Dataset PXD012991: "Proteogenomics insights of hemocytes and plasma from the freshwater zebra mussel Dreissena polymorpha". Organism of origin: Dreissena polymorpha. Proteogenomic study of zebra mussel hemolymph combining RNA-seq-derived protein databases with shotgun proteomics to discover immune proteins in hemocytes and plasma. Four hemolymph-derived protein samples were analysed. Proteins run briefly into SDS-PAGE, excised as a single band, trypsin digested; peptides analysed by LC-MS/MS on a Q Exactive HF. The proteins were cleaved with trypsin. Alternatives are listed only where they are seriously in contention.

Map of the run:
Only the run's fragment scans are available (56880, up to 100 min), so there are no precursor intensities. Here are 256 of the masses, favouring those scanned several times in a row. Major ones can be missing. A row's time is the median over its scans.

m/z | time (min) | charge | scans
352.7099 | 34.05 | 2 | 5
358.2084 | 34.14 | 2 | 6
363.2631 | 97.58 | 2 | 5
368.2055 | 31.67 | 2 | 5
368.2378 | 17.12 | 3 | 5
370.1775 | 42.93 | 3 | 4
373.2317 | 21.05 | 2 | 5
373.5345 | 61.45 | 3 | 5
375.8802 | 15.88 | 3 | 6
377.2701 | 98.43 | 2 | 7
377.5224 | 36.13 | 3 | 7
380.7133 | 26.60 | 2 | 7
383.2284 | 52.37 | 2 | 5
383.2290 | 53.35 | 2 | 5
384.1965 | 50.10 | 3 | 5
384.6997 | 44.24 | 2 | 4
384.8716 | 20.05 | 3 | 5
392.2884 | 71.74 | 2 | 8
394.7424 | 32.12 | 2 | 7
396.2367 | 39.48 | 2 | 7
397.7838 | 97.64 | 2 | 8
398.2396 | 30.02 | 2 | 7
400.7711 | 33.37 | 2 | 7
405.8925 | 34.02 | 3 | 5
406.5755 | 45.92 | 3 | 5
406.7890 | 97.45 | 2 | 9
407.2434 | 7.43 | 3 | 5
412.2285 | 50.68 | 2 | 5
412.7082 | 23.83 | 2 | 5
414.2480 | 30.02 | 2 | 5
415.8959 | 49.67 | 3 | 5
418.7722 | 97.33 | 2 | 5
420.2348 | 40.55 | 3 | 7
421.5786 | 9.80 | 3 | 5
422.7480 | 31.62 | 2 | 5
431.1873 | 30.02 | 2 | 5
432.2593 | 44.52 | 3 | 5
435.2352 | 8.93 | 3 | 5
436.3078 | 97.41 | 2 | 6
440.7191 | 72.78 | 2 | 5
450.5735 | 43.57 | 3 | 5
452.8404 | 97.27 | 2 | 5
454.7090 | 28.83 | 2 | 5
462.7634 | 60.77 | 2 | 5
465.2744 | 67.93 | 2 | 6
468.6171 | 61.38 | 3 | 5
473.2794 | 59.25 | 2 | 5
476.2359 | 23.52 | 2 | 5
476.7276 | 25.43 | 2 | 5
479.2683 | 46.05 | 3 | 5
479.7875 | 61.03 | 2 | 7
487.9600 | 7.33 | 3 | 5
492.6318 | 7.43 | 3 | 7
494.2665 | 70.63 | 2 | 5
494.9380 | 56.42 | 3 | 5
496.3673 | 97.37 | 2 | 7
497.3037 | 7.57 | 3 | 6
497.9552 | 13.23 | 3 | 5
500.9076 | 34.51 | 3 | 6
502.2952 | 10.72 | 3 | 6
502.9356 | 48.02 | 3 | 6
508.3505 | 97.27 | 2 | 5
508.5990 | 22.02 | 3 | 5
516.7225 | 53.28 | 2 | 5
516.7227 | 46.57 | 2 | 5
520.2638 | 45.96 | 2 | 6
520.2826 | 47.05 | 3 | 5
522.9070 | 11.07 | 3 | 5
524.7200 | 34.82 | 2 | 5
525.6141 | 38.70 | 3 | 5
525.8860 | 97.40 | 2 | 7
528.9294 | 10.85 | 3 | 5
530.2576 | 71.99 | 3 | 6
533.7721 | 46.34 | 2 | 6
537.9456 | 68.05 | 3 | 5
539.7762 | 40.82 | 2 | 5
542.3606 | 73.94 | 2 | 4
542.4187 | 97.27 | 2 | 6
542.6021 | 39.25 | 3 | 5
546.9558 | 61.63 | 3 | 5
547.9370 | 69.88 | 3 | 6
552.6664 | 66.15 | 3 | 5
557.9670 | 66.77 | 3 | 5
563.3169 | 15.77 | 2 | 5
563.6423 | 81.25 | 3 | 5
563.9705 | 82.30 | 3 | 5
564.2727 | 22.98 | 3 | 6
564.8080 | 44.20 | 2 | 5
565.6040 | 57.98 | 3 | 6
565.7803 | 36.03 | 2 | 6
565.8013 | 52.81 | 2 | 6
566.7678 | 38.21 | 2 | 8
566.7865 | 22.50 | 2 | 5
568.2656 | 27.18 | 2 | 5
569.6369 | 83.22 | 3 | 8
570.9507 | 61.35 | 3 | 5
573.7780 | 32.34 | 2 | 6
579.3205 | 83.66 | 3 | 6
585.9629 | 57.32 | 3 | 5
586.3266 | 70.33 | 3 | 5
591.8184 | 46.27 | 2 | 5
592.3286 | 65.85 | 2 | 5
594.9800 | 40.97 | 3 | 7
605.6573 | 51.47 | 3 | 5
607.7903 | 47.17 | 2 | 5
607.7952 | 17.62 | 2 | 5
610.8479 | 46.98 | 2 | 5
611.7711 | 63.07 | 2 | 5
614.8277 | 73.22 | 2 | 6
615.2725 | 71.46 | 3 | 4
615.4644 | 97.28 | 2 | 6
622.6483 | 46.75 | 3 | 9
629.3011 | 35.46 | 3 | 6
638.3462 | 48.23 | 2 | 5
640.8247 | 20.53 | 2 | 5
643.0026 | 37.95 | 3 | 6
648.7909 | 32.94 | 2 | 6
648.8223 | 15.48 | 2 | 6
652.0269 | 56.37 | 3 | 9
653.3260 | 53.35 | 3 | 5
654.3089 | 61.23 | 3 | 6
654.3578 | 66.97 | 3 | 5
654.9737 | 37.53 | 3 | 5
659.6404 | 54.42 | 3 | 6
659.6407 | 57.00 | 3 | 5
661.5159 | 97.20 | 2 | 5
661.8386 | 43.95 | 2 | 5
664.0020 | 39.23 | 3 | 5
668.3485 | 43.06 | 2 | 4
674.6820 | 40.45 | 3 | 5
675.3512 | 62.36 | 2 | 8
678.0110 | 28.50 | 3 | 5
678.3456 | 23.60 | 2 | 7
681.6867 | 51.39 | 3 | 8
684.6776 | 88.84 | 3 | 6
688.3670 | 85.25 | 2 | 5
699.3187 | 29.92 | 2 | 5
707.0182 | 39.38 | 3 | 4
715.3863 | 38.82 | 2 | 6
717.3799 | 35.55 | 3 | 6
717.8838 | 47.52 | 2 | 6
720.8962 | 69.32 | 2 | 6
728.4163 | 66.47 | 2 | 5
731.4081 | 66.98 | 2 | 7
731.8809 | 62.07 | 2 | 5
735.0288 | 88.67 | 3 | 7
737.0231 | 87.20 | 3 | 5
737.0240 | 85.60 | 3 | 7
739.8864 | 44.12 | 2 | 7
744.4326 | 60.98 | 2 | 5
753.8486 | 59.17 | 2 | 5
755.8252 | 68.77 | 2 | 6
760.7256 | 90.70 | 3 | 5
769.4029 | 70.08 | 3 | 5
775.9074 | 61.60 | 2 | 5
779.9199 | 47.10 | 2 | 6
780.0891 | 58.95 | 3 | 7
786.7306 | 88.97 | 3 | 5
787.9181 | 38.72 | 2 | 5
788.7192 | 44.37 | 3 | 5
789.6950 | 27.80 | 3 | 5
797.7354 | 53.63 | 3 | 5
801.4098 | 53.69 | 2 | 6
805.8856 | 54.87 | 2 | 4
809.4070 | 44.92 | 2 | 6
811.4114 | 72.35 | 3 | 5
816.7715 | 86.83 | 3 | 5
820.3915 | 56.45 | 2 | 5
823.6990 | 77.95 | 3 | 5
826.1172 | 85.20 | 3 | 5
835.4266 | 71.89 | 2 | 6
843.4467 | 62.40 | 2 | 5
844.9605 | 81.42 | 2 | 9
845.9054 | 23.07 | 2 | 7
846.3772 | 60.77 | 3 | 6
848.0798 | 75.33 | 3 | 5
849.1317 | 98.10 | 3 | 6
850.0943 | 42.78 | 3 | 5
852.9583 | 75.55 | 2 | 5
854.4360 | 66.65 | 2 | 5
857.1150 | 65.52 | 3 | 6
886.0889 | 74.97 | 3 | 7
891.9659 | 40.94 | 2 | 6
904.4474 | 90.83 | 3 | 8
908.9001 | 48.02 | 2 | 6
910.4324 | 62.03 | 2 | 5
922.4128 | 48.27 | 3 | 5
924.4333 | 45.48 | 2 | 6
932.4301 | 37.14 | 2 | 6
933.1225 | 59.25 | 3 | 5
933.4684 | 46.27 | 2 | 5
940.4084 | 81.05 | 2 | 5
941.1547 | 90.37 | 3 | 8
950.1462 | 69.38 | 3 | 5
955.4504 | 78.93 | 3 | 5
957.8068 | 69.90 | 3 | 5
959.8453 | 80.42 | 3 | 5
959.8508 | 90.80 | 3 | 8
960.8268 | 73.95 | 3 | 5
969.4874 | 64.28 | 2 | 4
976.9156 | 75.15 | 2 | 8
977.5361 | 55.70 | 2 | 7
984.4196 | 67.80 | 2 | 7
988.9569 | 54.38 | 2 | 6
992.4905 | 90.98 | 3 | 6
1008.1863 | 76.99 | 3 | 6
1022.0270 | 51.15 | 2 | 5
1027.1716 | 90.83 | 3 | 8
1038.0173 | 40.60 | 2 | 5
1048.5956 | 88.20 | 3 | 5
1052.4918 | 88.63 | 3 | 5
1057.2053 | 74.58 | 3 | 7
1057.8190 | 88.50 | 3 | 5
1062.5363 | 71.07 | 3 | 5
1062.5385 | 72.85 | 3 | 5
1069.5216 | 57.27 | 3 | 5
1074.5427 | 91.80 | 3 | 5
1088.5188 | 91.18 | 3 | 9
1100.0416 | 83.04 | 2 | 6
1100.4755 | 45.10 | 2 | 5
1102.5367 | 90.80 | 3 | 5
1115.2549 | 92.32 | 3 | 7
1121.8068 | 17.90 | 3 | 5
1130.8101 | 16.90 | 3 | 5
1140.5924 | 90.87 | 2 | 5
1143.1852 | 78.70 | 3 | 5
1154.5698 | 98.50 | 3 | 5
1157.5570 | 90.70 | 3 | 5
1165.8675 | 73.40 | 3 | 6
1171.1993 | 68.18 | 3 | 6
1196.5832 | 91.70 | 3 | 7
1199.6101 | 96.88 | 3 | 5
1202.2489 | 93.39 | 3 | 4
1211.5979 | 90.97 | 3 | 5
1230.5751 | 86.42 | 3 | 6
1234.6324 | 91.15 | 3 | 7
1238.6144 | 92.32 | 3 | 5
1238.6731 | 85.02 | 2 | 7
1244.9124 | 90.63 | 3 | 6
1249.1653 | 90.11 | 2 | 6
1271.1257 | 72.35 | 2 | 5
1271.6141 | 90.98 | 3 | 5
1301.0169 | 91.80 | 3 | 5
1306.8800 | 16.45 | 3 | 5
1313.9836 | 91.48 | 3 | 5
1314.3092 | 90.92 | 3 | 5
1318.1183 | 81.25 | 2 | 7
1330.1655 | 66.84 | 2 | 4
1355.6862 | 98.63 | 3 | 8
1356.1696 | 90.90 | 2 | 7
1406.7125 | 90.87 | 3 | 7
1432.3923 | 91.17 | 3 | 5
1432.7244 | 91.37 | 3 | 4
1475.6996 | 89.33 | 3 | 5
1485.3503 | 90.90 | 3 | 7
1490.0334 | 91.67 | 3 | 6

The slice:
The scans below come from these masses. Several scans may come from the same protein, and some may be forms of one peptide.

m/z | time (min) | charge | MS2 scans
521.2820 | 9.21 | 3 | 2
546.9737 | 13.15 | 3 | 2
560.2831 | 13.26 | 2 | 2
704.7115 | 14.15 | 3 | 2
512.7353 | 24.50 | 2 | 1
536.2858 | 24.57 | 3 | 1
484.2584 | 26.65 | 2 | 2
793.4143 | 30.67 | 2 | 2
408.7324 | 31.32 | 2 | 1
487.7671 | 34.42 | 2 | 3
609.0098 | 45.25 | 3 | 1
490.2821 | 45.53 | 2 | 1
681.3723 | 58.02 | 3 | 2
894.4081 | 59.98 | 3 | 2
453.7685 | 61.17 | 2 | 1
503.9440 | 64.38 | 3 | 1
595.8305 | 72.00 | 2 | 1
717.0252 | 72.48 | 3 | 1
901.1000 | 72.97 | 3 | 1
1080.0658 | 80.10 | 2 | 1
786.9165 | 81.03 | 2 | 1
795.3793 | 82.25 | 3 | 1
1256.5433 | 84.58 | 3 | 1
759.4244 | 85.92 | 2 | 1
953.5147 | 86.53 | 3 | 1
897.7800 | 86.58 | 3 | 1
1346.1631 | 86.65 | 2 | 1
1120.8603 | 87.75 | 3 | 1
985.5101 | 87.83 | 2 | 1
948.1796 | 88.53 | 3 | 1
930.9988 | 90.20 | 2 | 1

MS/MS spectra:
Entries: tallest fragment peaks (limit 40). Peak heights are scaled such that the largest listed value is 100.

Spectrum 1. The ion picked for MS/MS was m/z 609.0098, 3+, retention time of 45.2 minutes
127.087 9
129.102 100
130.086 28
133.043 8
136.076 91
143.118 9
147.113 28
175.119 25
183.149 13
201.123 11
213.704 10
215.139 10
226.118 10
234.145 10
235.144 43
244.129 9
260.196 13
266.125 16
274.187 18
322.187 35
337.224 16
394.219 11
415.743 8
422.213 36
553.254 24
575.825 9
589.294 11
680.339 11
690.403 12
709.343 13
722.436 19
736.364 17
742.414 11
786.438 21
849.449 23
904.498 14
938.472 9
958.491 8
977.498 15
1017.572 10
Ion assignments: 147.113 is y1 +K, 260.196 is y2 +L, 690.403 is y6, 904.498 is y8 +DV, 1017.572 is y9 +L, 680.339 is b6, 129.102 is y1-H2O, 130.086 is y1-NH3
Top hit: KADLHDKLDVSETLLK
Confidence in the match: probable

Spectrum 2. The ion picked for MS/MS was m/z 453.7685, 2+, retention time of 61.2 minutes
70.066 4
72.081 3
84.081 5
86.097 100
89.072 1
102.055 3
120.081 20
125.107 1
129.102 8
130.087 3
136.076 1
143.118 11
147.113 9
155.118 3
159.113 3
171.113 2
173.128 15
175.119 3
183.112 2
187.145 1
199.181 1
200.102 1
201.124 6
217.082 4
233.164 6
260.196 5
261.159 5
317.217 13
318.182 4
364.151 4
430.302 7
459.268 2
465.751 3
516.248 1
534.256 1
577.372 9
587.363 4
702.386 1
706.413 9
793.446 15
Ion assignments: 147.113 is y1 +K, 260.196 is y2 +L, 317.217 is y3 +G, 430.302 is y4 +L, 577.372 is y5 +F, 706.413 is y6 +E, 793.446 is y7 +S, 201.124 is b2 +LS, 129.102 is y1-H2O, 130.087 is y1-NH3, 183.112 is b2-H2O, 173.128 is a2, 143.118 is internal LG-CO, 171.113 is internal LG, 217.082 is internal SE, 233.164 is internal FL-CO, 261.159 is internal FL, 318.182 is internal FLG, 364.151 is internal SEF, 84.081 is imm(K-NH3), 86.097 is imm(L/I), 102.055 is imm(E), 120.081 is imm(F)
Top hit: LSEFLGLK
Confidence in the match: confident

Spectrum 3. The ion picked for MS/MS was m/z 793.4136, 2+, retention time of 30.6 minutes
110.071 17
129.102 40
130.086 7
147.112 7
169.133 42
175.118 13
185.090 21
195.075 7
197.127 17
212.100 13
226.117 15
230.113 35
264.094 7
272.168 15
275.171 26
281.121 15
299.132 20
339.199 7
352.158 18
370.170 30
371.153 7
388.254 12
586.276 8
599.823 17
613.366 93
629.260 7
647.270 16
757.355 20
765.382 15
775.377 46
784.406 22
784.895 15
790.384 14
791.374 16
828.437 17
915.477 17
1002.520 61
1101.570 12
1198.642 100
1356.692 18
Ion assignments: 147.112 is y1 +K, 275.171 is y3 +GA, 388.254 is y4 +I, 613.366 is y6 +PQ, 915.477 is y9 +SSQ, 1002.520 is y10 +S, 1198.642 is y12 +PV, 599.823 is y12 2+, 230.113 is b2 +QT, 129.102 is y1-H2O, 130.086 is y1-NH3, 212.100 is b2-H2O, 299.132 is b3-H2O, 370.170 is b4-H2O, 371.153 is b4-NH3, 784.406 is precursor-H2O 2+, 784.895 is precursor-NH3 2+, 169.133 is internal PV-CO, 197.127 is internal PV, 226.117 is internal QP
Top hit: QTSAPVSSSQPQIGAK
Confidence in the match: likely

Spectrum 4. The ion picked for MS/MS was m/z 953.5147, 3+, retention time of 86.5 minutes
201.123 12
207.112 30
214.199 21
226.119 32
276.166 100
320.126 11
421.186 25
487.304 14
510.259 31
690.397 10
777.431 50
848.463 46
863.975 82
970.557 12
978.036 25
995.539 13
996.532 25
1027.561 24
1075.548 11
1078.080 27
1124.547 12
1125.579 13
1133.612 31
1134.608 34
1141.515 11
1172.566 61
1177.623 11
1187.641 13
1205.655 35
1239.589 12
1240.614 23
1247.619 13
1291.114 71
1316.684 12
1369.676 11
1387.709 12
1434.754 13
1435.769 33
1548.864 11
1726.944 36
Ion assignments: 1187.641 is y10, 1316.684 is y11 +E, 1726.944 is y15, 863.975 is y15 2+, 978.036 is y17 2+ +ID, 1027.561 is y18 2+ +V, 1078.080 is y19 2+ +T, 1177.623 is y21 2+ +AQ, 1133.612 is y20-NH3 2+, 320.126 is internal TM[+15.9949]A
Top hit: VGVTM[+15.9949]AQTVIDPSLLEAC[+57.0215]VRDVLNIK via the M+1 peak
Confidence in the match: probable

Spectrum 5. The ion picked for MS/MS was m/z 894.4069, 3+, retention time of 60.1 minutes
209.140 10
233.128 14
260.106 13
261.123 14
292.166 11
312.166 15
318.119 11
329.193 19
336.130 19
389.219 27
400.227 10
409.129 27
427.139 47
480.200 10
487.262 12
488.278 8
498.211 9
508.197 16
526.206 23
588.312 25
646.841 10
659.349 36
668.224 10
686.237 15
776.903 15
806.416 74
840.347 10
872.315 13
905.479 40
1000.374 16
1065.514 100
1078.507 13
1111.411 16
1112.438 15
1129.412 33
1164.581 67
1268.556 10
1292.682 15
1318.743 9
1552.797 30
Ion assignments: 329.193 is y3 +PGR, 400.227 is y4 +A, 487.262 is y5 +S, 588.312 is y6 +T, 659.349 is y7 +A, 806.416 is y8 +F, 905.479 is y9 +V, 1065.514 is y10 +C[+57.0215], 1164.581 is y11 +V, 1292.682 is y12 +K, 646.841 is y12 2+, 1552.797 is y14 +PY, 776.903 is y14 2+, 1078.507 is y19 2+, 427.139 is b3 +EC[+57.0215]H, 526.206 is b4 +V, 686.237 is b5 +C[+57.0215], 872.315 is b6 +W, 1000.374 is b8 +GA, 1129.412 is b9 +E, 312.166 is y3-NH3, 409.129 is b3-H2O, 508.197 is b4-H2O, 668.224 is b5-H2O, 1111.411 is b9-H2O, 498.211 is a4, 233.128 is internal PY-CO, 260.106 is internal VC[+57.0215], 261.123 is internal PY, 292.166 is internal YK, 389.219 is internal PYK
Top hit: EC[+57.0215]HVC[+57.0215]WGAEPYKVC[+57.0215]VFATSAPGR
Confidence in the match: likely

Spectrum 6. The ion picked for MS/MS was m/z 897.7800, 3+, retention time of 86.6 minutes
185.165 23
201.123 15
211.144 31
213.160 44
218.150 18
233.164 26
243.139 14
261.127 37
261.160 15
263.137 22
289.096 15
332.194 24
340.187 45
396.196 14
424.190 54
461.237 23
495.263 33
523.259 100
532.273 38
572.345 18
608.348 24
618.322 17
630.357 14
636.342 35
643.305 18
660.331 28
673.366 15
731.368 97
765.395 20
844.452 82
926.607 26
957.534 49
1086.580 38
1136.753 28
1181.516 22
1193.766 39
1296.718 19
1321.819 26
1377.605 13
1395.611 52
Ion assignments: 218.150 is y2 +AK, 332.194 is y3 +N, 461.237 is y4 +E, 532.273 is y5 +A, 660.331 is y6 +Q, 731.368 is y7 +A, 844.452 is y8 +I, 957.534 is y9 +I, 1086.580 is y10 +E, 1296.718 is y12 +PL, 618.322 is b5, 765.395 is b6 +F, 1181.516 is b10, 1395.611 is b12 +VD, 201.123 is y2-NH3, 643.305 is y6-NH3, 1377.605 is b12-H2O, 211.144 is internal PL, 233.164 is internal LF-CO, 261.160 is internal LF, 340.187 is internal PLE, 523.259 is internal FDLF
Top hit: NKFDLFGDEDVDPLEIIAQAENAK
Confidence in the match: confident

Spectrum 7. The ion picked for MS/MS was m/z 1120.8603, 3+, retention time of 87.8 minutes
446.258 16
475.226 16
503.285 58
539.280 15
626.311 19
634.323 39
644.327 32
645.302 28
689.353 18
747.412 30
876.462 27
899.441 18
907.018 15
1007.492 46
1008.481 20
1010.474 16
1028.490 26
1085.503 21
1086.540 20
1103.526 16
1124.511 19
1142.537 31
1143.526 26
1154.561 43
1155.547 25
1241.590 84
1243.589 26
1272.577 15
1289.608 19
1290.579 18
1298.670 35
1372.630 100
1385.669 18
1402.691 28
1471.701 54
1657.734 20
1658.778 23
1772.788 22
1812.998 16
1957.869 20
Ion assignments: 446.258 is y4, 503.285 is y5 +G, 634.323 is y6 +M, 747.412 is y7 +L, 876.462 is y8 +E, 1007.492 is y9 +M, 1154.561 is y10 +F, 1241.590 is y11 +S, 1372.630 is y12 +M, 1471.701 is y13 +V, 1772.788 is y16 +DGE, 1957.869 is y18 +GQ, 644.327 is b6, 899.441 is b9 +PSA, 1028.490 is b10 +E, 1142.537 is b11 +N, 1289.608 is b12 +F, 645.302 is b12 2+, 1402.691 is b13 +L, 539.280 is b5-H2O, 626.311 is b6-H2O, 1010.474 is b10-H2O, 1124.511 is b11-H2O, 1272.577 is b12-NH3, 1385.669 is b13-NH3
Top hit: EAVKESPSAENFLGQDGEVMSFMELMGEAVK via the M+1 peak
Confidence in the match: confident

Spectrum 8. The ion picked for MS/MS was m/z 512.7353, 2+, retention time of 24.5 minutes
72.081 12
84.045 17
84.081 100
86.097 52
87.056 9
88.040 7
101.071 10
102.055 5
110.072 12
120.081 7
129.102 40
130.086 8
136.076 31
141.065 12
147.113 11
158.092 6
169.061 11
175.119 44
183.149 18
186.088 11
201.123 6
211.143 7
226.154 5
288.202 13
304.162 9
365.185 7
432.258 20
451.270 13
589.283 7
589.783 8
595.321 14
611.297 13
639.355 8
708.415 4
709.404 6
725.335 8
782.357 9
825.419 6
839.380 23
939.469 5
Ion assignments: 175.119 is y1 +R, 288.202 is y2 +L, 451.270 is y3 +Y, 611.297 is y4 +C[+57.0215], 725.335 is y5 +N, 782.357 is y6 +G, 839.380 is y7 +G, 186.088 is b2 +AN, 169.061 is b2-NH3, 158.092 is a2, 86.097 is imm(L/I), 87.056 is imm(N), 136.076 is imm(Y)
Top hit: ANGGNC[+57.0215]YLR
Confidence in the match: confident

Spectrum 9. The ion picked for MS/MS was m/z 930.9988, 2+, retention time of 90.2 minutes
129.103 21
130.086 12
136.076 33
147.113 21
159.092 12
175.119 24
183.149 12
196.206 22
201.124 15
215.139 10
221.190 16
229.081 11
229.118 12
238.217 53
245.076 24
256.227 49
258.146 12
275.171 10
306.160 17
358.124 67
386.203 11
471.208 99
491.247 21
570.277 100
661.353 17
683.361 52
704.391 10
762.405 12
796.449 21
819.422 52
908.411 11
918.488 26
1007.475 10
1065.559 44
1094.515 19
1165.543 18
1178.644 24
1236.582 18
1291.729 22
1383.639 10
Ion assignments: 147.113 is y1 +K, 275.171 is y2 +Q, 491.247 is y4 +SE, 661.353 is y6 +GL, 762.405 is y7 +T, 819.422 is y8 +G, 918.488 is y9 +V, 1065.559 is y10 +F, 1178.644 is y11 +L, 1291.729 is y12 +L, 229.081 is b2 +[+42.0106]-AD, 358.124 is b3 +E, 471.208 is b4 +L, 570.277 is b5 +V, 683.361 is b6 +L, 796.449 is b7 +L, 129.103 is y1-H2O, 130.086 is y1-NH3, 258.146 is y2-NH3, 386.203 is y3-H2O, 201.124 is internal LS, 245.076 is internal DE
Top hit: [+42.0106]-ADELVLLFVGTGLSEQK
Confidence in the match: confident

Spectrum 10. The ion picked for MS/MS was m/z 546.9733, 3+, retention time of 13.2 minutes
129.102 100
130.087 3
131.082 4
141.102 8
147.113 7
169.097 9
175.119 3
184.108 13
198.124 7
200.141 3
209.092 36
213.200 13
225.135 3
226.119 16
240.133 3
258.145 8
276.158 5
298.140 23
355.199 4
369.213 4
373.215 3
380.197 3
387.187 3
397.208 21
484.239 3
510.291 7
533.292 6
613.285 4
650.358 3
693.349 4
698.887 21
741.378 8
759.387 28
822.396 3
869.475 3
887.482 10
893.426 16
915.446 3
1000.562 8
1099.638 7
Ion assignments: 147.113 is y1 +K, 276.158 is y2 +E, 533.292 is y4 +KE, 759.387 is y6 +PE, 380.197 is y6 2+, 887.482 is y7 +K, 1000.562 is y8 +I, 1099.638 is y9 +V, 650.358 is y11 2+ +AE, 698.887 is y12 2+ +P, 129.102 is y1-H2O, 130.087 is y1-NH3, 258.145 is y2-H2O, 387.187 is y3-H2O, 741.378 is y6-H2O, 869.475 is y7-H2O, 225.135 is b2-H2O, 226.119 is b2-NH3, 298.140 is internal PAE, 355.199 is internal KPE, 397.208 is internal PAEV, 484.239 is internal PEKE, 510.291 is internal PAEVI, 613.285 is internal PEKEE
Top hit: NKPAEVIKPEKEEK
Confidence in the match: confident

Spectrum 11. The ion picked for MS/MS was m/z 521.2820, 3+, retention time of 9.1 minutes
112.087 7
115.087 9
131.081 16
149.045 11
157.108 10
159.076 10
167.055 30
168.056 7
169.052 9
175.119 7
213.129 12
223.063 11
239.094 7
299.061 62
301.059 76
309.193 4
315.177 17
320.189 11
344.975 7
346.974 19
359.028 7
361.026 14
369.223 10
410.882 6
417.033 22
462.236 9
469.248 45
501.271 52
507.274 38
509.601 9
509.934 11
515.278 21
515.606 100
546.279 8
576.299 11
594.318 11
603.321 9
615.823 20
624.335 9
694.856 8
Ion assignments: 175.119 is y1 +R, 369.223 is y3 +PP, 320.189 is y5 2+ +NR, 624.335 is y10 2+, 159.076 is b2 +SA, 315.177 is b3 +R, 462.236 is b8 2+, 157.108 is y1-H2O, 615.823 is y10-NH3 2+, 131.081 is a2, 515.278 is precursor-H2O 3+, 515.606 is precursor-NH3 3+, 112.087 is imm(R-NH3)
Top hit: SARPPREENRPPR
Confidence in the match: probable

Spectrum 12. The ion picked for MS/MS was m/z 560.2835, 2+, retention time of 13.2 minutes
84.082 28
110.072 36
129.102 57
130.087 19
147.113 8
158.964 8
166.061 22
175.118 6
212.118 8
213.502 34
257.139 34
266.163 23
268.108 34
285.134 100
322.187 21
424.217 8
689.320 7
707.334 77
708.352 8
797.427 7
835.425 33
Ion assignments: 147.113 is y1 +K, 424.217 is y3 +NY, 707.334 is y6 +PGE, 835.425 is y7 +K, 285.134 is b2 +FH, 129.102 is y1-H2O, 130.087 is y1-NH3, 689.320 is y6-H2O, 257.139 is a2, 266.163 is internal HK, 84.082 is imm(K-NH3), 110.072 is imm(H)
Top hit: FHKPGENYK
Confidence in the match: probable

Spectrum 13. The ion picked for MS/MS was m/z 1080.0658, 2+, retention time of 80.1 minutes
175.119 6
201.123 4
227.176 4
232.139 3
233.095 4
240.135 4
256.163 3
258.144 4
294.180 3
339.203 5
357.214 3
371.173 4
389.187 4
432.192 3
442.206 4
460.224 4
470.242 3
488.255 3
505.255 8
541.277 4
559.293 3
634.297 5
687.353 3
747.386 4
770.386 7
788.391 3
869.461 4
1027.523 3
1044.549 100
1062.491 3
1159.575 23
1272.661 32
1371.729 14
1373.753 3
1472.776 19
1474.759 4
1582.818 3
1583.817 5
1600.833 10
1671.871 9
Ion assignments: 175.119 is y1 +R, 505.255 is y4 +AC[+57.0215]V, 634.297 is y5 +E, 747.386 is y6 +L, 1044.549 is y9 +PSL, 1159.575 is y10 +D, 1272.661 is y11 +I, 1371.729 is y12 +V, 1472.776 is y13 +T, 1600.833 is y14 +Q, 1671.871 is y15 +A, 256.163 is b3 +VGV, 357.214 is b4 +T, 488.255 is b5 +M, 559.293 is b6 +A, 687.353 is b7 +Q, 788.391 is b8 +T, 1027.523 is y9-NH3, 1582.818 is y14-H2O, 1583.817 is y14-NH3, 339.203 is b4-H2O, 470.242 is b5-H2O, 541.277 is b6-H2O, 770.386 is b8-H2O, 869.461 is b9-H2O, 201.123 is internal VT, 227.176 is internal LL, 233.095 is internal TM, 240.135 is internal GVT-H2O, 258.144 is internal GVT, 389.187 is internal GVTM, 432.192 is internal TMAQ
Top hit: VGVTMAQTVIDPSLLEAC[+57.0215]VR
Confidence in the match: confident

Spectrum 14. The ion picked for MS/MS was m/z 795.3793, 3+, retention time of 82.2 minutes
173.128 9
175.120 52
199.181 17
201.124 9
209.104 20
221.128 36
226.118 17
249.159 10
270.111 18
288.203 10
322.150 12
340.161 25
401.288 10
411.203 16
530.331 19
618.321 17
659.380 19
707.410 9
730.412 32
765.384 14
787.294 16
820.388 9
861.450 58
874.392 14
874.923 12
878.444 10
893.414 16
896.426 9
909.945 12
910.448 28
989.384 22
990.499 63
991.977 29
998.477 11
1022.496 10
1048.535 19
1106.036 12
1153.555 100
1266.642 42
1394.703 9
Ion assignments: 175.120 is y1 +R, 288.203 is y2 +I, 401.288 is y3 +L, 530.331 is y4 +E, 659.380 is y5 +E, 730.412 is y6 +A, 861.450 is y7 +M, 990.499 is y8 +E, 1153.555 is y9 +Y, 1266.642 is y10 +L, 1022.496 is y17 2+, 340.161 is b3 +TTH, 411.203 is b4 +A, 989.384 is b9, 322.150 is b3-H2O, 209.104 is internal HA
Top hit: TTHASDNFDKLYEMAEELIR via the M+1 peak
Confidence in the match: confident

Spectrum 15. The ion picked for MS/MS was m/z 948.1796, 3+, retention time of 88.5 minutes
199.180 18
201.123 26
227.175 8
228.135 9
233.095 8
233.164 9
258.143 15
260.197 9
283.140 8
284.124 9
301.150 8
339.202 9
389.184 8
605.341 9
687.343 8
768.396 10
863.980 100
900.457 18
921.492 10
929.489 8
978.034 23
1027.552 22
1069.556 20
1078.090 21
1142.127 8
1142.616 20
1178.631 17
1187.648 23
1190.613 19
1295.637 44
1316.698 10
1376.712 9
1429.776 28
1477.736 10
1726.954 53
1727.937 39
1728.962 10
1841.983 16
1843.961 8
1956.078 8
Ion assignments: 260.197 is y2 +IK, 1187.648 is y10, 1316.698 is y11 +E, 1429.776 is y12 +L, 1726.954 is y15 +PSL, 863.980 is y15 2+, 1841.983 is y16 +D, 921.492 is y16 2+, 978.034 is y17 2+ +I, 1027.552 is y18 2+ +V, 1078.090 is y19 2+ +T, 1142.127 is y20 2+ +Q, 687.343 is b7, 339.202 is b4-H2O, 199.180 is internal LL-CO, 201.123 is internal VT, 227.175 is internal LL, 228.135 is internal LN, 233.095 is internal TM, 258.143 is internal GVT, 283.140 is internal AQT-H2O, 301.150 is internal AQT, 389.184 is internal GVTM
Top hit: VGVTMAQTVIDPSLLEAC[+57.0215]VRDVLNIK via the M+1 peak
Confidence in the match: probable

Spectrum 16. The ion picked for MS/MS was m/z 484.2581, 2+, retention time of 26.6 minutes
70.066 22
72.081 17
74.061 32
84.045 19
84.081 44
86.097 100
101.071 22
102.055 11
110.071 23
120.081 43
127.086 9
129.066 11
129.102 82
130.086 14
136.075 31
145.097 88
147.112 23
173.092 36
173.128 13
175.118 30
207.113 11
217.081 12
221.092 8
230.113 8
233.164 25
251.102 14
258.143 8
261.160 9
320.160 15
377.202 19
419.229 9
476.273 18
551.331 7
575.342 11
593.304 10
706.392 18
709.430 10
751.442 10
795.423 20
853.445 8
Ion assignments: 147.112 is y1 +K, 377.202 is y3 +TE, 476.273 is y4 +V, 575.342 is y5 +V, 795.423 is y7 +GY, 173.092 is b2 +TA, 230.113 is b3 +G, 129.102 is y1-H2O, 130.086 is y1-NH3, 258.143 is y2-H2O, 74.061 is a1, 145.097 is a2, 320.160 is internal GYV, 419.229 is internal GYVV, 72.081 is imm(V), 84.045 is imm(E-H2O), 84.081 is imm(K-NH3), 102.055 is imm(E), 136.075 is imm(Y)
Top hit: TAGYVVTEK
Confidence in the match: confident

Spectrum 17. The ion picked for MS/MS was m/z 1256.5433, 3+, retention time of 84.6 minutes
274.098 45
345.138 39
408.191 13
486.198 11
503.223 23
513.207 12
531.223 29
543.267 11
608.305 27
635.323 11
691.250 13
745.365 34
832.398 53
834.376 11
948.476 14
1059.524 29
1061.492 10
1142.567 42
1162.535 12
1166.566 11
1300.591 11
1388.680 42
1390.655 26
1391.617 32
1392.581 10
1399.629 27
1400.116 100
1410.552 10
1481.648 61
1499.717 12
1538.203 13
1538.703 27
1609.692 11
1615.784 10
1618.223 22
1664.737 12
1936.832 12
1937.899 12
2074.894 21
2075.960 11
Ion assignments: 408.191 is y3 +C[+57.0215]TK, 608.305 is y5 +SL, 745.365 is y6 +H, 832.398 is y7 +S, 1059.524 is y9 +NI, 1388.680 is y12 +SIE, 1936.832 is y16, 1399.629 is y23 2+, 274.098 is b3 +TGD, 345.138 is b4 +A, 531.223 is b5 +W, 691.250 is b6 +C[+57.0215], 1410.552 is b23 2+, 513.207 is b5-H2O, 503.223 is a5
Top hit: TGDAWC[+57.0215]IYPTYDFTHC[+57.0215]LC[+57.0215]DSIENISHSLC[+57.0215]TK via the M+3 peak
Confidence in the match: probable

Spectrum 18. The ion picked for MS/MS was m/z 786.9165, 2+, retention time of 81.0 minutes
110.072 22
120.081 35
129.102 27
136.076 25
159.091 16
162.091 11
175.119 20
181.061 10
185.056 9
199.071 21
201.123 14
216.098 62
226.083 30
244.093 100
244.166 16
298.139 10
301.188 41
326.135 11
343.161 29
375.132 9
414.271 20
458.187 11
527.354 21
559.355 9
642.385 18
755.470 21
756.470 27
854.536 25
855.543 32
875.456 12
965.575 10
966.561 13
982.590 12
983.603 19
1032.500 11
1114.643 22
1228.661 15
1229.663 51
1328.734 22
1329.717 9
Ion assignments: 244.166 is y2 +PK, 301.188 is y3 +G, 414.271 is y4 +L, 527.354 is y5 +L, 642.385 is y6 +D, 755.470 is y7 +L, 854.536 is y8 +V, 982.590 is y9 +Q, 1228.661 is y11 +DM, 244.093 is b2 +NE, 343.161 is b3 +V, 458.187 is b4 +D, 129.102 is y1-H2O, 965.575 is y9-NH3, 226.083 is b2-H2O, 326.135 is b3-NH3, 216.098 is a2, 375.132 is internal DMQ, 756.470 is y7 13C, 855.543 is y8 13C, 1229.663 is y11 13C
Top hit: NEVDMQVLDLLGPK via the M+2 peak
Confidence in the match: confident

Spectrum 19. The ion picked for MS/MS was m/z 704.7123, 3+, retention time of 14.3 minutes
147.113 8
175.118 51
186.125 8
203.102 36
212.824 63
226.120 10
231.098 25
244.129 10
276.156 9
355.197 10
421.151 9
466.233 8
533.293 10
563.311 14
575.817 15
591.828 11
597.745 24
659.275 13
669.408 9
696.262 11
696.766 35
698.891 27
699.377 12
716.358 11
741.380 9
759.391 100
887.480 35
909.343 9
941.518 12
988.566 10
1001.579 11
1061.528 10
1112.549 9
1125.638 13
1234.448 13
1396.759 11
Against scan 10, the neutral mass is about 473.22 Da heavier. The peaks in common include that scan's y1, y2, y4, y6, y7 and y12 2+.
Ion assignments: 147.113 is y1 +K, 276.156 is y2 +E, 203.102 is y3 2+ +E, 533.293 is y4 +K, 759.391 is y6 +PE, 887.480 is y7 +K, 1396.759 is y12, 698.891 is y12 2+, 941.518 is y16 2+, 231.098 is b2 +TE, 716.358 is b6, 1112.549 is b10, 741.380 is y6-H2O, 244.129 is internal DK, 355.197 is internal KPE
Top hit: TEDKNKPAEVIKPEKEEK
Confidence in the match: confident

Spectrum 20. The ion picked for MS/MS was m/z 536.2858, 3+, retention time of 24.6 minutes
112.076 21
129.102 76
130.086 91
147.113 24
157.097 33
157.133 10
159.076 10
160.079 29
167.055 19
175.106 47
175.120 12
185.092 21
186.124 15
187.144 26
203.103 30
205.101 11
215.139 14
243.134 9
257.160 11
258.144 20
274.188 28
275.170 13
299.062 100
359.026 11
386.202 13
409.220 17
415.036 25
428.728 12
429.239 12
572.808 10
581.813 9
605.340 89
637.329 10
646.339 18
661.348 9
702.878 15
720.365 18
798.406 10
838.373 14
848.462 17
Ion assignments: 175.120 is y1 +R, 409.220 is y3 +AY, 605.340 is y5 +PV, 720.365 is y6 +D, 848.462 is y7 +K, 581.813 is y10 2+ +EGK, 646.339 is y11 2+ +E, 702.878 is y12 2+ +L, 203.103 is b2 +TT, 572.808 is y10-H2O 2+, 637.329 is y11-H2O 2+, 185.092 is b2-H2O, 175.106 is a2
Top hit: TTLEEGKKDPVAYR
Confidence in the match: confident

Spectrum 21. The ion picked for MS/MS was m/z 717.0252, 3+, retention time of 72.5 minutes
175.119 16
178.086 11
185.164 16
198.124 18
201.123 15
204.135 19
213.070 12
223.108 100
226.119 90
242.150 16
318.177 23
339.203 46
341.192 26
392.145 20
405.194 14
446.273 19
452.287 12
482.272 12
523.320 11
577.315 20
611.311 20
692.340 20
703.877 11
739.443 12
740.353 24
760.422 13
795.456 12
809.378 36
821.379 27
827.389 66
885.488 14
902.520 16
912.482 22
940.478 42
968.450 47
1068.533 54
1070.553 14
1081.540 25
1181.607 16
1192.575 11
Ion assignments: 204.135 is y2 +GK, 318.177 is y3 +N, 446.273 is y4 +K, 577.315 is y5 +M, 692.340 is y6 +D, 821.379 is y7 +E, 968.450 is y8 +F, 1081.540 is y9 +L, 482.272 is b4, 611.311 is b5 +E, 740.353 is b6 +E, 827.389 is b7 +S, 940.478 is b8 +L, 1068.533 is b9 +Q, 1181.607 is b10 +L, 1192.575 is y10-NH3, 809.378 is b7-H2O, 405.194 is b7-H2O 2+, 341.192 is a3, 912.482 is a8, 201.123 is internal SL, 242.150 is internal LQ, 392.145 is internal FED
Top hit: DRPIEESLQLFEDMKNGK
Confidence in the match: confident

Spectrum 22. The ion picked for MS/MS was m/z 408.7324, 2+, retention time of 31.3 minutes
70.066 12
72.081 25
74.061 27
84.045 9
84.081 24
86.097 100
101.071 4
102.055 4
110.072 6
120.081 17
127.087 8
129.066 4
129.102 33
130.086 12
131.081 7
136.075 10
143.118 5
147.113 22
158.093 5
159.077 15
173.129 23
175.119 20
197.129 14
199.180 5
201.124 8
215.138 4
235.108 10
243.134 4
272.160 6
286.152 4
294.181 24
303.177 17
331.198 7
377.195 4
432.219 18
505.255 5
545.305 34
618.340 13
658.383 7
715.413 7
Ion assignments: 175.119 is y1 +R, 303.177 is y2 +Q, 432.219 is y3 +E, 545.305 is y4 +L, 658.383 is y5 +L, 715.413 is y6 +G, 159.077 is b2 +TG, 272.160 is b3 +L, 158.093 is y1-NH3, 286.152 is y2-NH3, 74.061 is a1, 131.081 is a2, 215.138 is internal LE-CO, 243.134 is internal LE, 84.045 is imm(E-H2O), 86.097 is imm(L/I), 101.071 is imm(Q), 102.055 is imm(E)
Top hit: TGLLEQR
Confidence in the match: confident

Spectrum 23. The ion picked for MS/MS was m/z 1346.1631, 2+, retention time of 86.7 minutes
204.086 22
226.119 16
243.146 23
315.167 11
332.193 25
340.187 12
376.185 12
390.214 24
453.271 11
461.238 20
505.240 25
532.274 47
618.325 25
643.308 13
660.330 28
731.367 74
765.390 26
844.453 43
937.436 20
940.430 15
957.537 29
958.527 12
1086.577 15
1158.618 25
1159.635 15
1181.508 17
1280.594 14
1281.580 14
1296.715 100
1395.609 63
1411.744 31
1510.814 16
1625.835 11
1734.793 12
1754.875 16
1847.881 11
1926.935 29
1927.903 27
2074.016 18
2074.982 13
The same neutral mass as scan 6, in a different charge state and at about the same time. Shared peaks include that scan's y4, y5, y6, y7, y8, y9, y10 and y12.
Ion assignments: 332.193 is y3 +NAK, 461.238 is y4 +E, 532.274 is y5 +A, 660.330 is y6 +Q, 731.367 is y7 +A, 844.453 is y8 +I, 957.537 is y9 +I, 1086.577 is y10 +E, 1296.715 is y12 +PL, 1411.744 is y13 +D, 1510.814 is y14 +V, 1625.835 is y15 +D, 1754.875 is y16 +E, 1926.935 is y18 +GD, 2074.016 is y19 +F, 243.146 is b2 +NK, 390.214 is b3 +F, 505.240 is b4 +D, 618.325 is b5 +L, 765.390 is b6 +F, 937.436 is b8 +GD, 1181.508 is b10 +ED, 1280.594 is b11 +V, 1395.609 is b12 +D, 1734.793 is b15 +PLE, 1847.881 is b16 +I, 315.167 is y3-NH3, 643.308 is y6-NH3, 226.119 is b2-NH3, 340.187 is internal PLE, 376.185 is internal FDL, 453.271 is internal PLEI
Top hit: NKFDLFGDEDVDPLEIIAQAENAK
Confidence in the match: confident

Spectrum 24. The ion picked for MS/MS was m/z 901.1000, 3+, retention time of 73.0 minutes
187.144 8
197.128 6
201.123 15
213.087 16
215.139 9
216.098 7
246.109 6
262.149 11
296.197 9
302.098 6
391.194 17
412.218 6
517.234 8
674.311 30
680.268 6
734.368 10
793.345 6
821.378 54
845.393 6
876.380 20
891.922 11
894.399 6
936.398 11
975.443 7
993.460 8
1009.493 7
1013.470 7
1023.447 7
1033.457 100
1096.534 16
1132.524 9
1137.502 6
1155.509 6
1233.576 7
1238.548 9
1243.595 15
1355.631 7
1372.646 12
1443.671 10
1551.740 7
Ion assignments: 262.149 is y2 +SR, 391.194 is y3 +E, 674.311 is y6 +PAD, 821.378 is y7 +F, 936.398 is y8 +D, 1033.457 is y9 +P, 517.234 is y9 2+, 1132.524 is y10 +V, 1233.576 is y11 +T, 1013.470 is y19 2+, 201.123 is b2 +VT, 1355.631 is b13, 296.197 is b3-H2O, 1551.740 is b15-H2O, 187.144 is internal TI-CO, 197.128 is internal VP, 213.087 is internal PD, 215.139 is internal TI, 216.098 is internal TN
Top hit: VTITNFPGDHSGELTVPDFPADESR
Confidence in the match: probable

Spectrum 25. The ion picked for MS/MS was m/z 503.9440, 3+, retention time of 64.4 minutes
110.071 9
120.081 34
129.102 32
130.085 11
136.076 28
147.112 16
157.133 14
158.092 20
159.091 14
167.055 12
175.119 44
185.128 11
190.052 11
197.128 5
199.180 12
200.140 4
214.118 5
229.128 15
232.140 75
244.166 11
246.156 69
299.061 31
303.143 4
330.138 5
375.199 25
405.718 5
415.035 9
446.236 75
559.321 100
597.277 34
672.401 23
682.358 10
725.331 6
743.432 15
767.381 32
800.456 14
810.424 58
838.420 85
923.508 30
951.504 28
Ion assignments: 175.119 is y1 +R, 246.156 is y2 +A, 375.199 is y3 +E, 446.236 is y4 +A, 559.321 is y5 +L, 672.401 is y6 +I, 800.456 is y8 +GA, 597.277 is b4, 767.381 is b6 +IG, 838.420 is b7 +A, 951.504 is b8 +I, 158.092 is y1-NH3, 229.128 is y2-NH3, 303.143 is b2-NH3, 810.424 is a7, 923.508 is a8, 157.133 is internal AI-CO, 185.128 is internal AI, 136.076 is imm(Y)
Top hit: YRYNIGAILAEAR
Confidence in the match: confident

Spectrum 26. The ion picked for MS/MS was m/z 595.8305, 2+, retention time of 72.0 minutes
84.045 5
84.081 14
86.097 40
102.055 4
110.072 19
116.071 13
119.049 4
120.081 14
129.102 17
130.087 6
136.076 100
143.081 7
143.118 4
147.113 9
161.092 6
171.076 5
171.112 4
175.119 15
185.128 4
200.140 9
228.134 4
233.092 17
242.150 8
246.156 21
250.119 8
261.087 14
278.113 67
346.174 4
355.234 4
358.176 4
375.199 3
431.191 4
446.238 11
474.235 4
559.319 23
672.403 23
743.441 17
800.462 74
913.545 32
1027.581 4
Against scan 25, this peptide measures about 319.16 Da lighter. The peaks in common include that scan's y1, y2, y3, y4, y5, y6 and y8. Shifted by that mass: scan 25's b4 to 278.113 (b2 here).
Ion assignments: 175.119 is y1 +R, 246.156 is y2 +A, 375.199 is y3 +E, 446.238 is y4 +A, 559.319 is y5 +L, 672.403 is y6 +I, 743.441 is y7 +A, 800.462 is y8 +G, 913.545 is y9 +I, 1027.581 is y10 +N, 278.113 is b2 +YN, 358.176 is y3-NH3, 261.087 is b2-NH3, 431.191 is b4-NH3, 250.119 is a2, 143.118 is internal IG-CO, 171.112 is internal IG, 185.128 is internal AI, 200.140 is internal NI-CO, 228.134 is internal NI, 242.150 is internal IGA, 355.234 is internal IGAI, 84.045 is imm(E-H2O), 86.097 is imm(L/I), 102.055 is imm(E), 136.076 is imm(Y)
Top hit: YNIGAILAEAR
Confidence in the match: confident

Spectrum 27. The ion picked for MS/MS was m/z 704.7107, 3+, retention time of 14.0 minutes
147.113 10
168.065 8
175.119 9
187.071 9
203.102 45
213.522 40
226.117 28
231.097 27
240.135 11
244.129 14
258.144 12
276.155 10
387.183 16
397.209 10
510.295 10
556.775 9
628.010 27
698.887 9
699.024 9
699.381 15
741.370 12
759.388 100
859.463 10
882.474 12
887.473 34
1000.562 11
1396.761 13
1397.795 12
The same precursor as scan 19 and at about the same time. Shared peaks include scan 19's b2, y1, y2, y3 2+, y6, y12 and y12 2+.
Ion assignments: 147.113 is y1 +K, 276.155 is y2 +E, 203.102 is y3 2+ +E, 759.388 is y6 +PEK, 1000.562 is y8 +IK, 1396.761 is y12, 698.887 is y12 2+, 628.010 is y16 3+, 231.097 is b2 +TE, 258.144 is y2-H2O, 387.183 is y3-H2O, 741.370 is y6-H2O, 244.129 is internal DK, 397.209 is internal PAEV, 510.295 is internal PAEVI
Top hit: TEDKNKPAEVIKPEKEEK
Confidence in the match: probable

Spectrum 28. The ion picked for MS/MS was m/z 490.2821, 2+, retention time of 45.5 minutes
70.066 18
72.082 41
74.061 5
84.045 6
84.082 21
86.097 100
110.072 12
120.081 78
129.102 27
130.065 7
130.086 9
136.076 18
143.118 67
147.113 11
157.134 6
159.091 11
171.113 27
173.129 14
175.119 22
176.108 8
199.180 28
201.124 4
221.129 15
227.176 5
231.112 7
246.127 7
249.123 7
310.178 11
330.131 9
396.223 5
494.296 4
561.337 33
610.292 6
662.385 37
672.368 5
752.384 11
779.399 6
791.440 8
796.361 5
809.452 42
Ion assignments: 175.119 is y1 +R, 561.337 is y5, 662.385 is y6 +T, 809.452 is y7 +F, 171.113 is b2 +AV, 791.440 is y7-H2O, 396.223 is y7-H2O 2+, 143.118 is a2, 221.129 is internal FT-CO, 231.112 is internal FT-H2O, 249.123 is internal FT, 72.082 is imm(V), 74.061 is imm(T), 86.097 is imm(L/I), 120.081 is imm(F)
Top hit: AVFTATITR
Confidence in the match: confident

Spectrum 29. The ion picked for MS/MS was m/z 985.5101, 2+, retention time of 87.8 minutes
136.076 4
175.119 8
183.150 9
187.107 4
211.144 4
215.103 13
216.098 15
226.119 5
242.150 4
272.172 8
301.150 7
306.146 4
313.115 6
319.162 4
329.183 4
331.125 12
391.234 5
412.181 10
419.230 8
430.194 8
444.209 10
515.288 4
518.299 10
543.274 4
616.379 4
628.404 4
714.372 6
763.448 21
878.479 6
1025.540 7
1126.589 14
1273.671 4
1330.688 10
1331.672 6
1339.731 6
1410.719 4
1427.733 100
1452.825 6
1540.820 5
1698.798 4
Ion assignments: 175.119 is y1 +R, 616.379 is y6, 763.448 is y7 +F, 878.479 is y8 +D, 1025.540 is y9 +F, 1126.589 is y10 +T, 1273.671 is y11 +F, 1330.688 is y12 +G, 1427.733 is y13 +P, 714.372 is y13 2+, 1540.820 is y14 +L, 215.103 is b2 +VD, 430.194 is b4 +SQ, 543.274 is b5 +L, 1410.719 is y13-NH3, 412.181 is b4-H2O, 187.107 is a2, 183.150 is internal LP-CO, 211.144 is internal LP, 216.098 is internal SQ, 242.150 is internal QL, 306.146 is internal GFT, 313.115 is internal DSQ-H2O, 329.183 is internal SQL, 331.125 is internal DSQ, 444.209 is internal DSQL
Top hit: VDSQLPGFTFDFASGLLR
Confidence in the match: probable

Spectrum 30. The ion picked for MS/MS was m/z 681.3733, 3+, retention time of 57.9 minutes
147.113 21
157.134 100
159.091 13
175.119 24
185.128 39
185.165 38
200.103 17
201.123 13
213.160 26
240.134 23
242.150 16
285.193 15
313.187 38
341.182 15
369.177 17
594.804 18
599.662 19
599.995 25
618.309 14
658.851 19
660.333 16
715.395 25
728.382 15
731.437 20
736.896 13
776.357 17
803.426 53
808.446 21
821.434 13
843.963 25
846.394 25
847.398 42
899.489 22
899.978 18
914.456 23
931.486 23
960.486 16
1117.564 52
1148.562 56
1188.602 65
Ion assignments: none made
Top hit: none found

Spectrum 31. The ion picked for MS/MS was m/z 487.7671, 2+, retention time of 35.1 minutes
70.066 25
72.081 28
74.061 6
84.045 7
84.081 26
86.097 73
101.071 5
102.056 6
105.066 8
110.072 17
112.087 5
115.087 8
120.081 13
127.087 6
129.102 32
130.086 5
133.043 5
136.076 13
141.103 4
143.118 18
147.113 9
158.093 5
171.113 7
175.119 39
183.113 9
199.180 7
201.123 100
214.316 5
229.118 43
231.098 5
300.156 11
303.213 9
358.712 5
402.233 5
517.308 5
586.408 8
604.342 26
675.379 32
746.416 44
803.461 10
Ion assignments: 175.119 is y1 +R, 517.308 is y4 +QTL, 604.342 is y5 +S, 675.379 is y6 +A, 746.416 is y7 +A, 229.118 is b2 +DL, 300.156 is b3 +A, 158.093 is y1-NH3, 201.123 is a2, 74.061 is imm(T), 84.045 is imm(Q-NH3), 86.097 is imm(L/I), 101.071 is imm(Q), 112.087 is imm(R-NH3)
Top hit: DLAASQTLR
Confidence in the match: confident

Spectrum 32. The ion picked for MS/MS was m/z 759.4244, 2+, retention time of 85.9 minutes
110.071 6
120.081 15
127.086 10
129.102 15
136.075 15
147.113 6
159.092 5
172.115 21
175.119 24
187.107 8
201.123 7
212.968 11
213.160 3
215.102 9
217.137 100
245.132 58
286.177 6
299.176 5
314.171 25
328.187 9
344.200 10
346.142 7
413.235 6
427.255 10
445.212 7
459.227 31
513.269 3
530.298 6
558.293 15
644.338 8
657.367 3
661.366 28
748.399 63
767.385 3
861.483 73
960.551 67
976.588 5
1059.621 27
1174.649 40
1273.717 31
Ion assignments: 175.119 is y1 +R, 661.366 is y5, 748.399 is y6 +S, 861.483 is y7 +L, 960.551 is y8 +V, 1059.621 is y9 +V, 1174.649 is y10 +D, 1273.717 is y11 +V, 245.132 is b2 +MI, 344.200 is b3 +V, 459.227 is b4 +D, 558.293 is b5 +V, 657.367 is b6 +V, 644.338 is y5-NH3, 217.137 is a2, 530.298 is a5, 187.107 is internal VD-CO, 201.123 is internal LS, 213.160 is internal IV, 215.102 is internal VD, 314.171 is internal VDV, 328.187 is internal IVD, 427.255 is internal IVDV, 120.081 is imm(F)
Top hit: MIVDVVLSPLFER
Confidence in the match: confident

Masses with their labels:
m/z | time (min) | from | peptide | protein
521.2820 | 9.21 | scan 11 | SARPPREENRPPR | Hyaluronan/mRNA-binding protein domain-containing protein (A0A9D4R0C1)
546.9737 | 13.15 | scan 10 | NKPAEVIKPEKEEK | Hyaluronan/mRNA-binding protein domain-containing protein (A0A9D4R0C1)
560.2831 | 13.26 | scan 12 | FHKPGENYK | Probable glutamine--tRNA ligase (A0A9D4GSU7)
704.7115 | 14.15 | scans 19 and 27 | TEDKNKPAEVIKPEKEEK | Hyaluronan/mRNA-binding protein domain-containing protein (A0A9D4R0C1)
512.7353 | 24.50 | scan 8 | ANGGNC[+57.0215]YLR | Probable glutamine--tRNA ligase (A0A9D4GSU7)
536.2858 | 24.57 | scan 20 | TTLEEGKKDPVAYR | Probable glutamine--tRNA ligase (A0A9D4GSU7)
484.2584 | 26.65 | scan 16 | TAGYVVTEK | Probable glutamine--tRNA ligase (A0A9D4GSU7)
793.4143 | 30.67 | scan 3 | QTSAPVSSSQPQIGAK (uncertain) | -
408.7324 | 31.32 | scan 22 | TGLLEQR | Probable glutamine--tRNA ligase (A0A9D4GSU7)
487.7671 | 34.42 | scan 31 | DLAASQTLR | Programmed cell death protein 10 dimerisation domain-containing protein (A0A9D4FRA2)
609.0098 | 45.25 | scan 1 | KADLHDKLDVSETLLK | Programmed cell death protein 10 dimerisation domain-containing protein (A0A9D4FRA2)
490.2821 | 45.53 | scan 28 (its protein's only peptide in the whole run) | AVFTATITR | Aminopeptidase (A0A9D3Y1E4) (rests on one peptide)
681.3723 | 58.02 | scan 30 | unlabelled | -
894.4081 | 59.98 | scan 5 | EC[+57.0215]HVC[+57.0215]WGAEPYKVC[+57.0215]VFATSAPGR (uncertain) | -
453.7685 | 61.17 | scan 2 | LSEFLGLK | Sulfotransferase domain-containing protein (A0A9D4MUN7)
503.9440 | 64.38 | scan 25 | YRYNIGAILAEAR | Probable glutamine--tRNA ligase (A0A9D4GSU7)
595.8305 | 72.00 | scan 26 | YNIGAILAEAR | Probable glutamine--tRNA ligase (A0A9D4GSU7)
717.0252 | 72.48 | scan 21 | DRPIEESLQLFEDMKNGK | Probable glutamine--tRNA ligase (A0A9D4GSU7)
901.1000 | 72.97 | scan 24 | VTITNFPGDHSGELTVPDFPADESR | Probable glutamine--tRNA ligase (A0A9D4GSU7)
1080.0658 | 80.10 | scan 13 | VGVTMAQTVIDPSLLEAC[+57.0215]VR | Probable glutamine--tRNA ligase (A0A9D4GSU7)
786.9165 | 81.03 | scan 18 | NEVDMQVLDLLGPK via the M+2 peak | Probable glutamine--tRNA ligase (A0A9D4GSU7)
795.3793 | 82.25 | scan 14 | TTHASDNFDKLYEMAEELIR via the M+1 peak | Probable glutamine--tRNA ligase (A0A9D4GSU7)
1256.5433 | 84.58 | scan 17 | TGDAWC[+57.0215]IYPTYDFTHC[+57.0215]LC[+57.0215]DSIENISHSLC[+57.0215]TK via the M+3 peak | Probable glutamine--tRNA ligase (A0A9D4GSU7)
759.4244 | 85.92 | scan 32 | MIVDVVLSPLFER | Programmed cell death protein 10 dimerisation domain-containing protein (A0A9D4FRA2)
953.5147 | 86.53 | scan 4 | VGVTM[+15.9949]AQTVIDPSLLEAC[+57.0215]VRDVLNIK via the M+1 peak | Probable glutamine--tRNA ligase (A0A9D4GSU7)
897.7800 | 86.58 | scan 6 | NKFDLFGDEDVDPLEIIAQAENAK | Hyaluronan/mRNA-binding protein domain-containing protein (A0A9D4R0C1)
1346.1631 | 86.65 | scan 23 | NKFDLFGDEDVDPLEIIAQAENAK | Hyaluronan/mRNA-binding protein domain-containing protein (A0A9D4R0C1)
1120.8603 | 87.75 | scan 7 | EAVKESPSAENFLGQDGEVMSFMELMGEAVK via the M+1 peak | Probable glutamine--tRNA ligase (A0A9D4GSU7)
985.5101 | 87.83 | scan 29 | VDSQLPGFTFDFASGLLR | Programmed cell death protein 10 dimerisation domain-containing protein (A0A9D4FRA2)
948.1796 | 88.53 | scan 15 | VGVTMAQTVIDPSLLEAC[+57.0215]VRDVLNIK via the M+1 peak | Probable glutamine--tRNA ligase (A0A9D4GSU7)
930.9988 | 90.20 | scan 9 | [+42.0106]-ADELVLLFVGTGLSEQK | Probable glutamine--tRNA ligase (A0A9D4GSU7)

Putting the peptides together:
- Scans 1, 29, 31 and 32: 4 peptides of Programmed cell death protein 10 dimerisation domain-containing protein (DPMN_132282, A0A9D4FRA2). These scans cover residues 14-26, 31-39 and 45-78 of its 214 residues.
- Scans 4, 7, 8, 9, 12, 13, 14, 15, 16, 17, 18, 20, 21, 22, 24, 25 and 26: 16 peptides of Probable glutamine--tRNA ligase (DPMN_121065, A0A9D4GSU7). These scans cover residues 2-18, 135-154, 167-180, 207-255, 300-308, 339-358, 384-401, 413-426, 435-465, 546-571 and 584-608 of its 782 residues.
- Scans 6, 10, 11, 19, 23 and 27: 4 peptides of Hyaluronan/mRNA-binding protein domain-containing protein (DPMN_092745, A0A9D4R0C1). These scans cover residues 11-34, 60-77 and 90-102 of its 384 residues.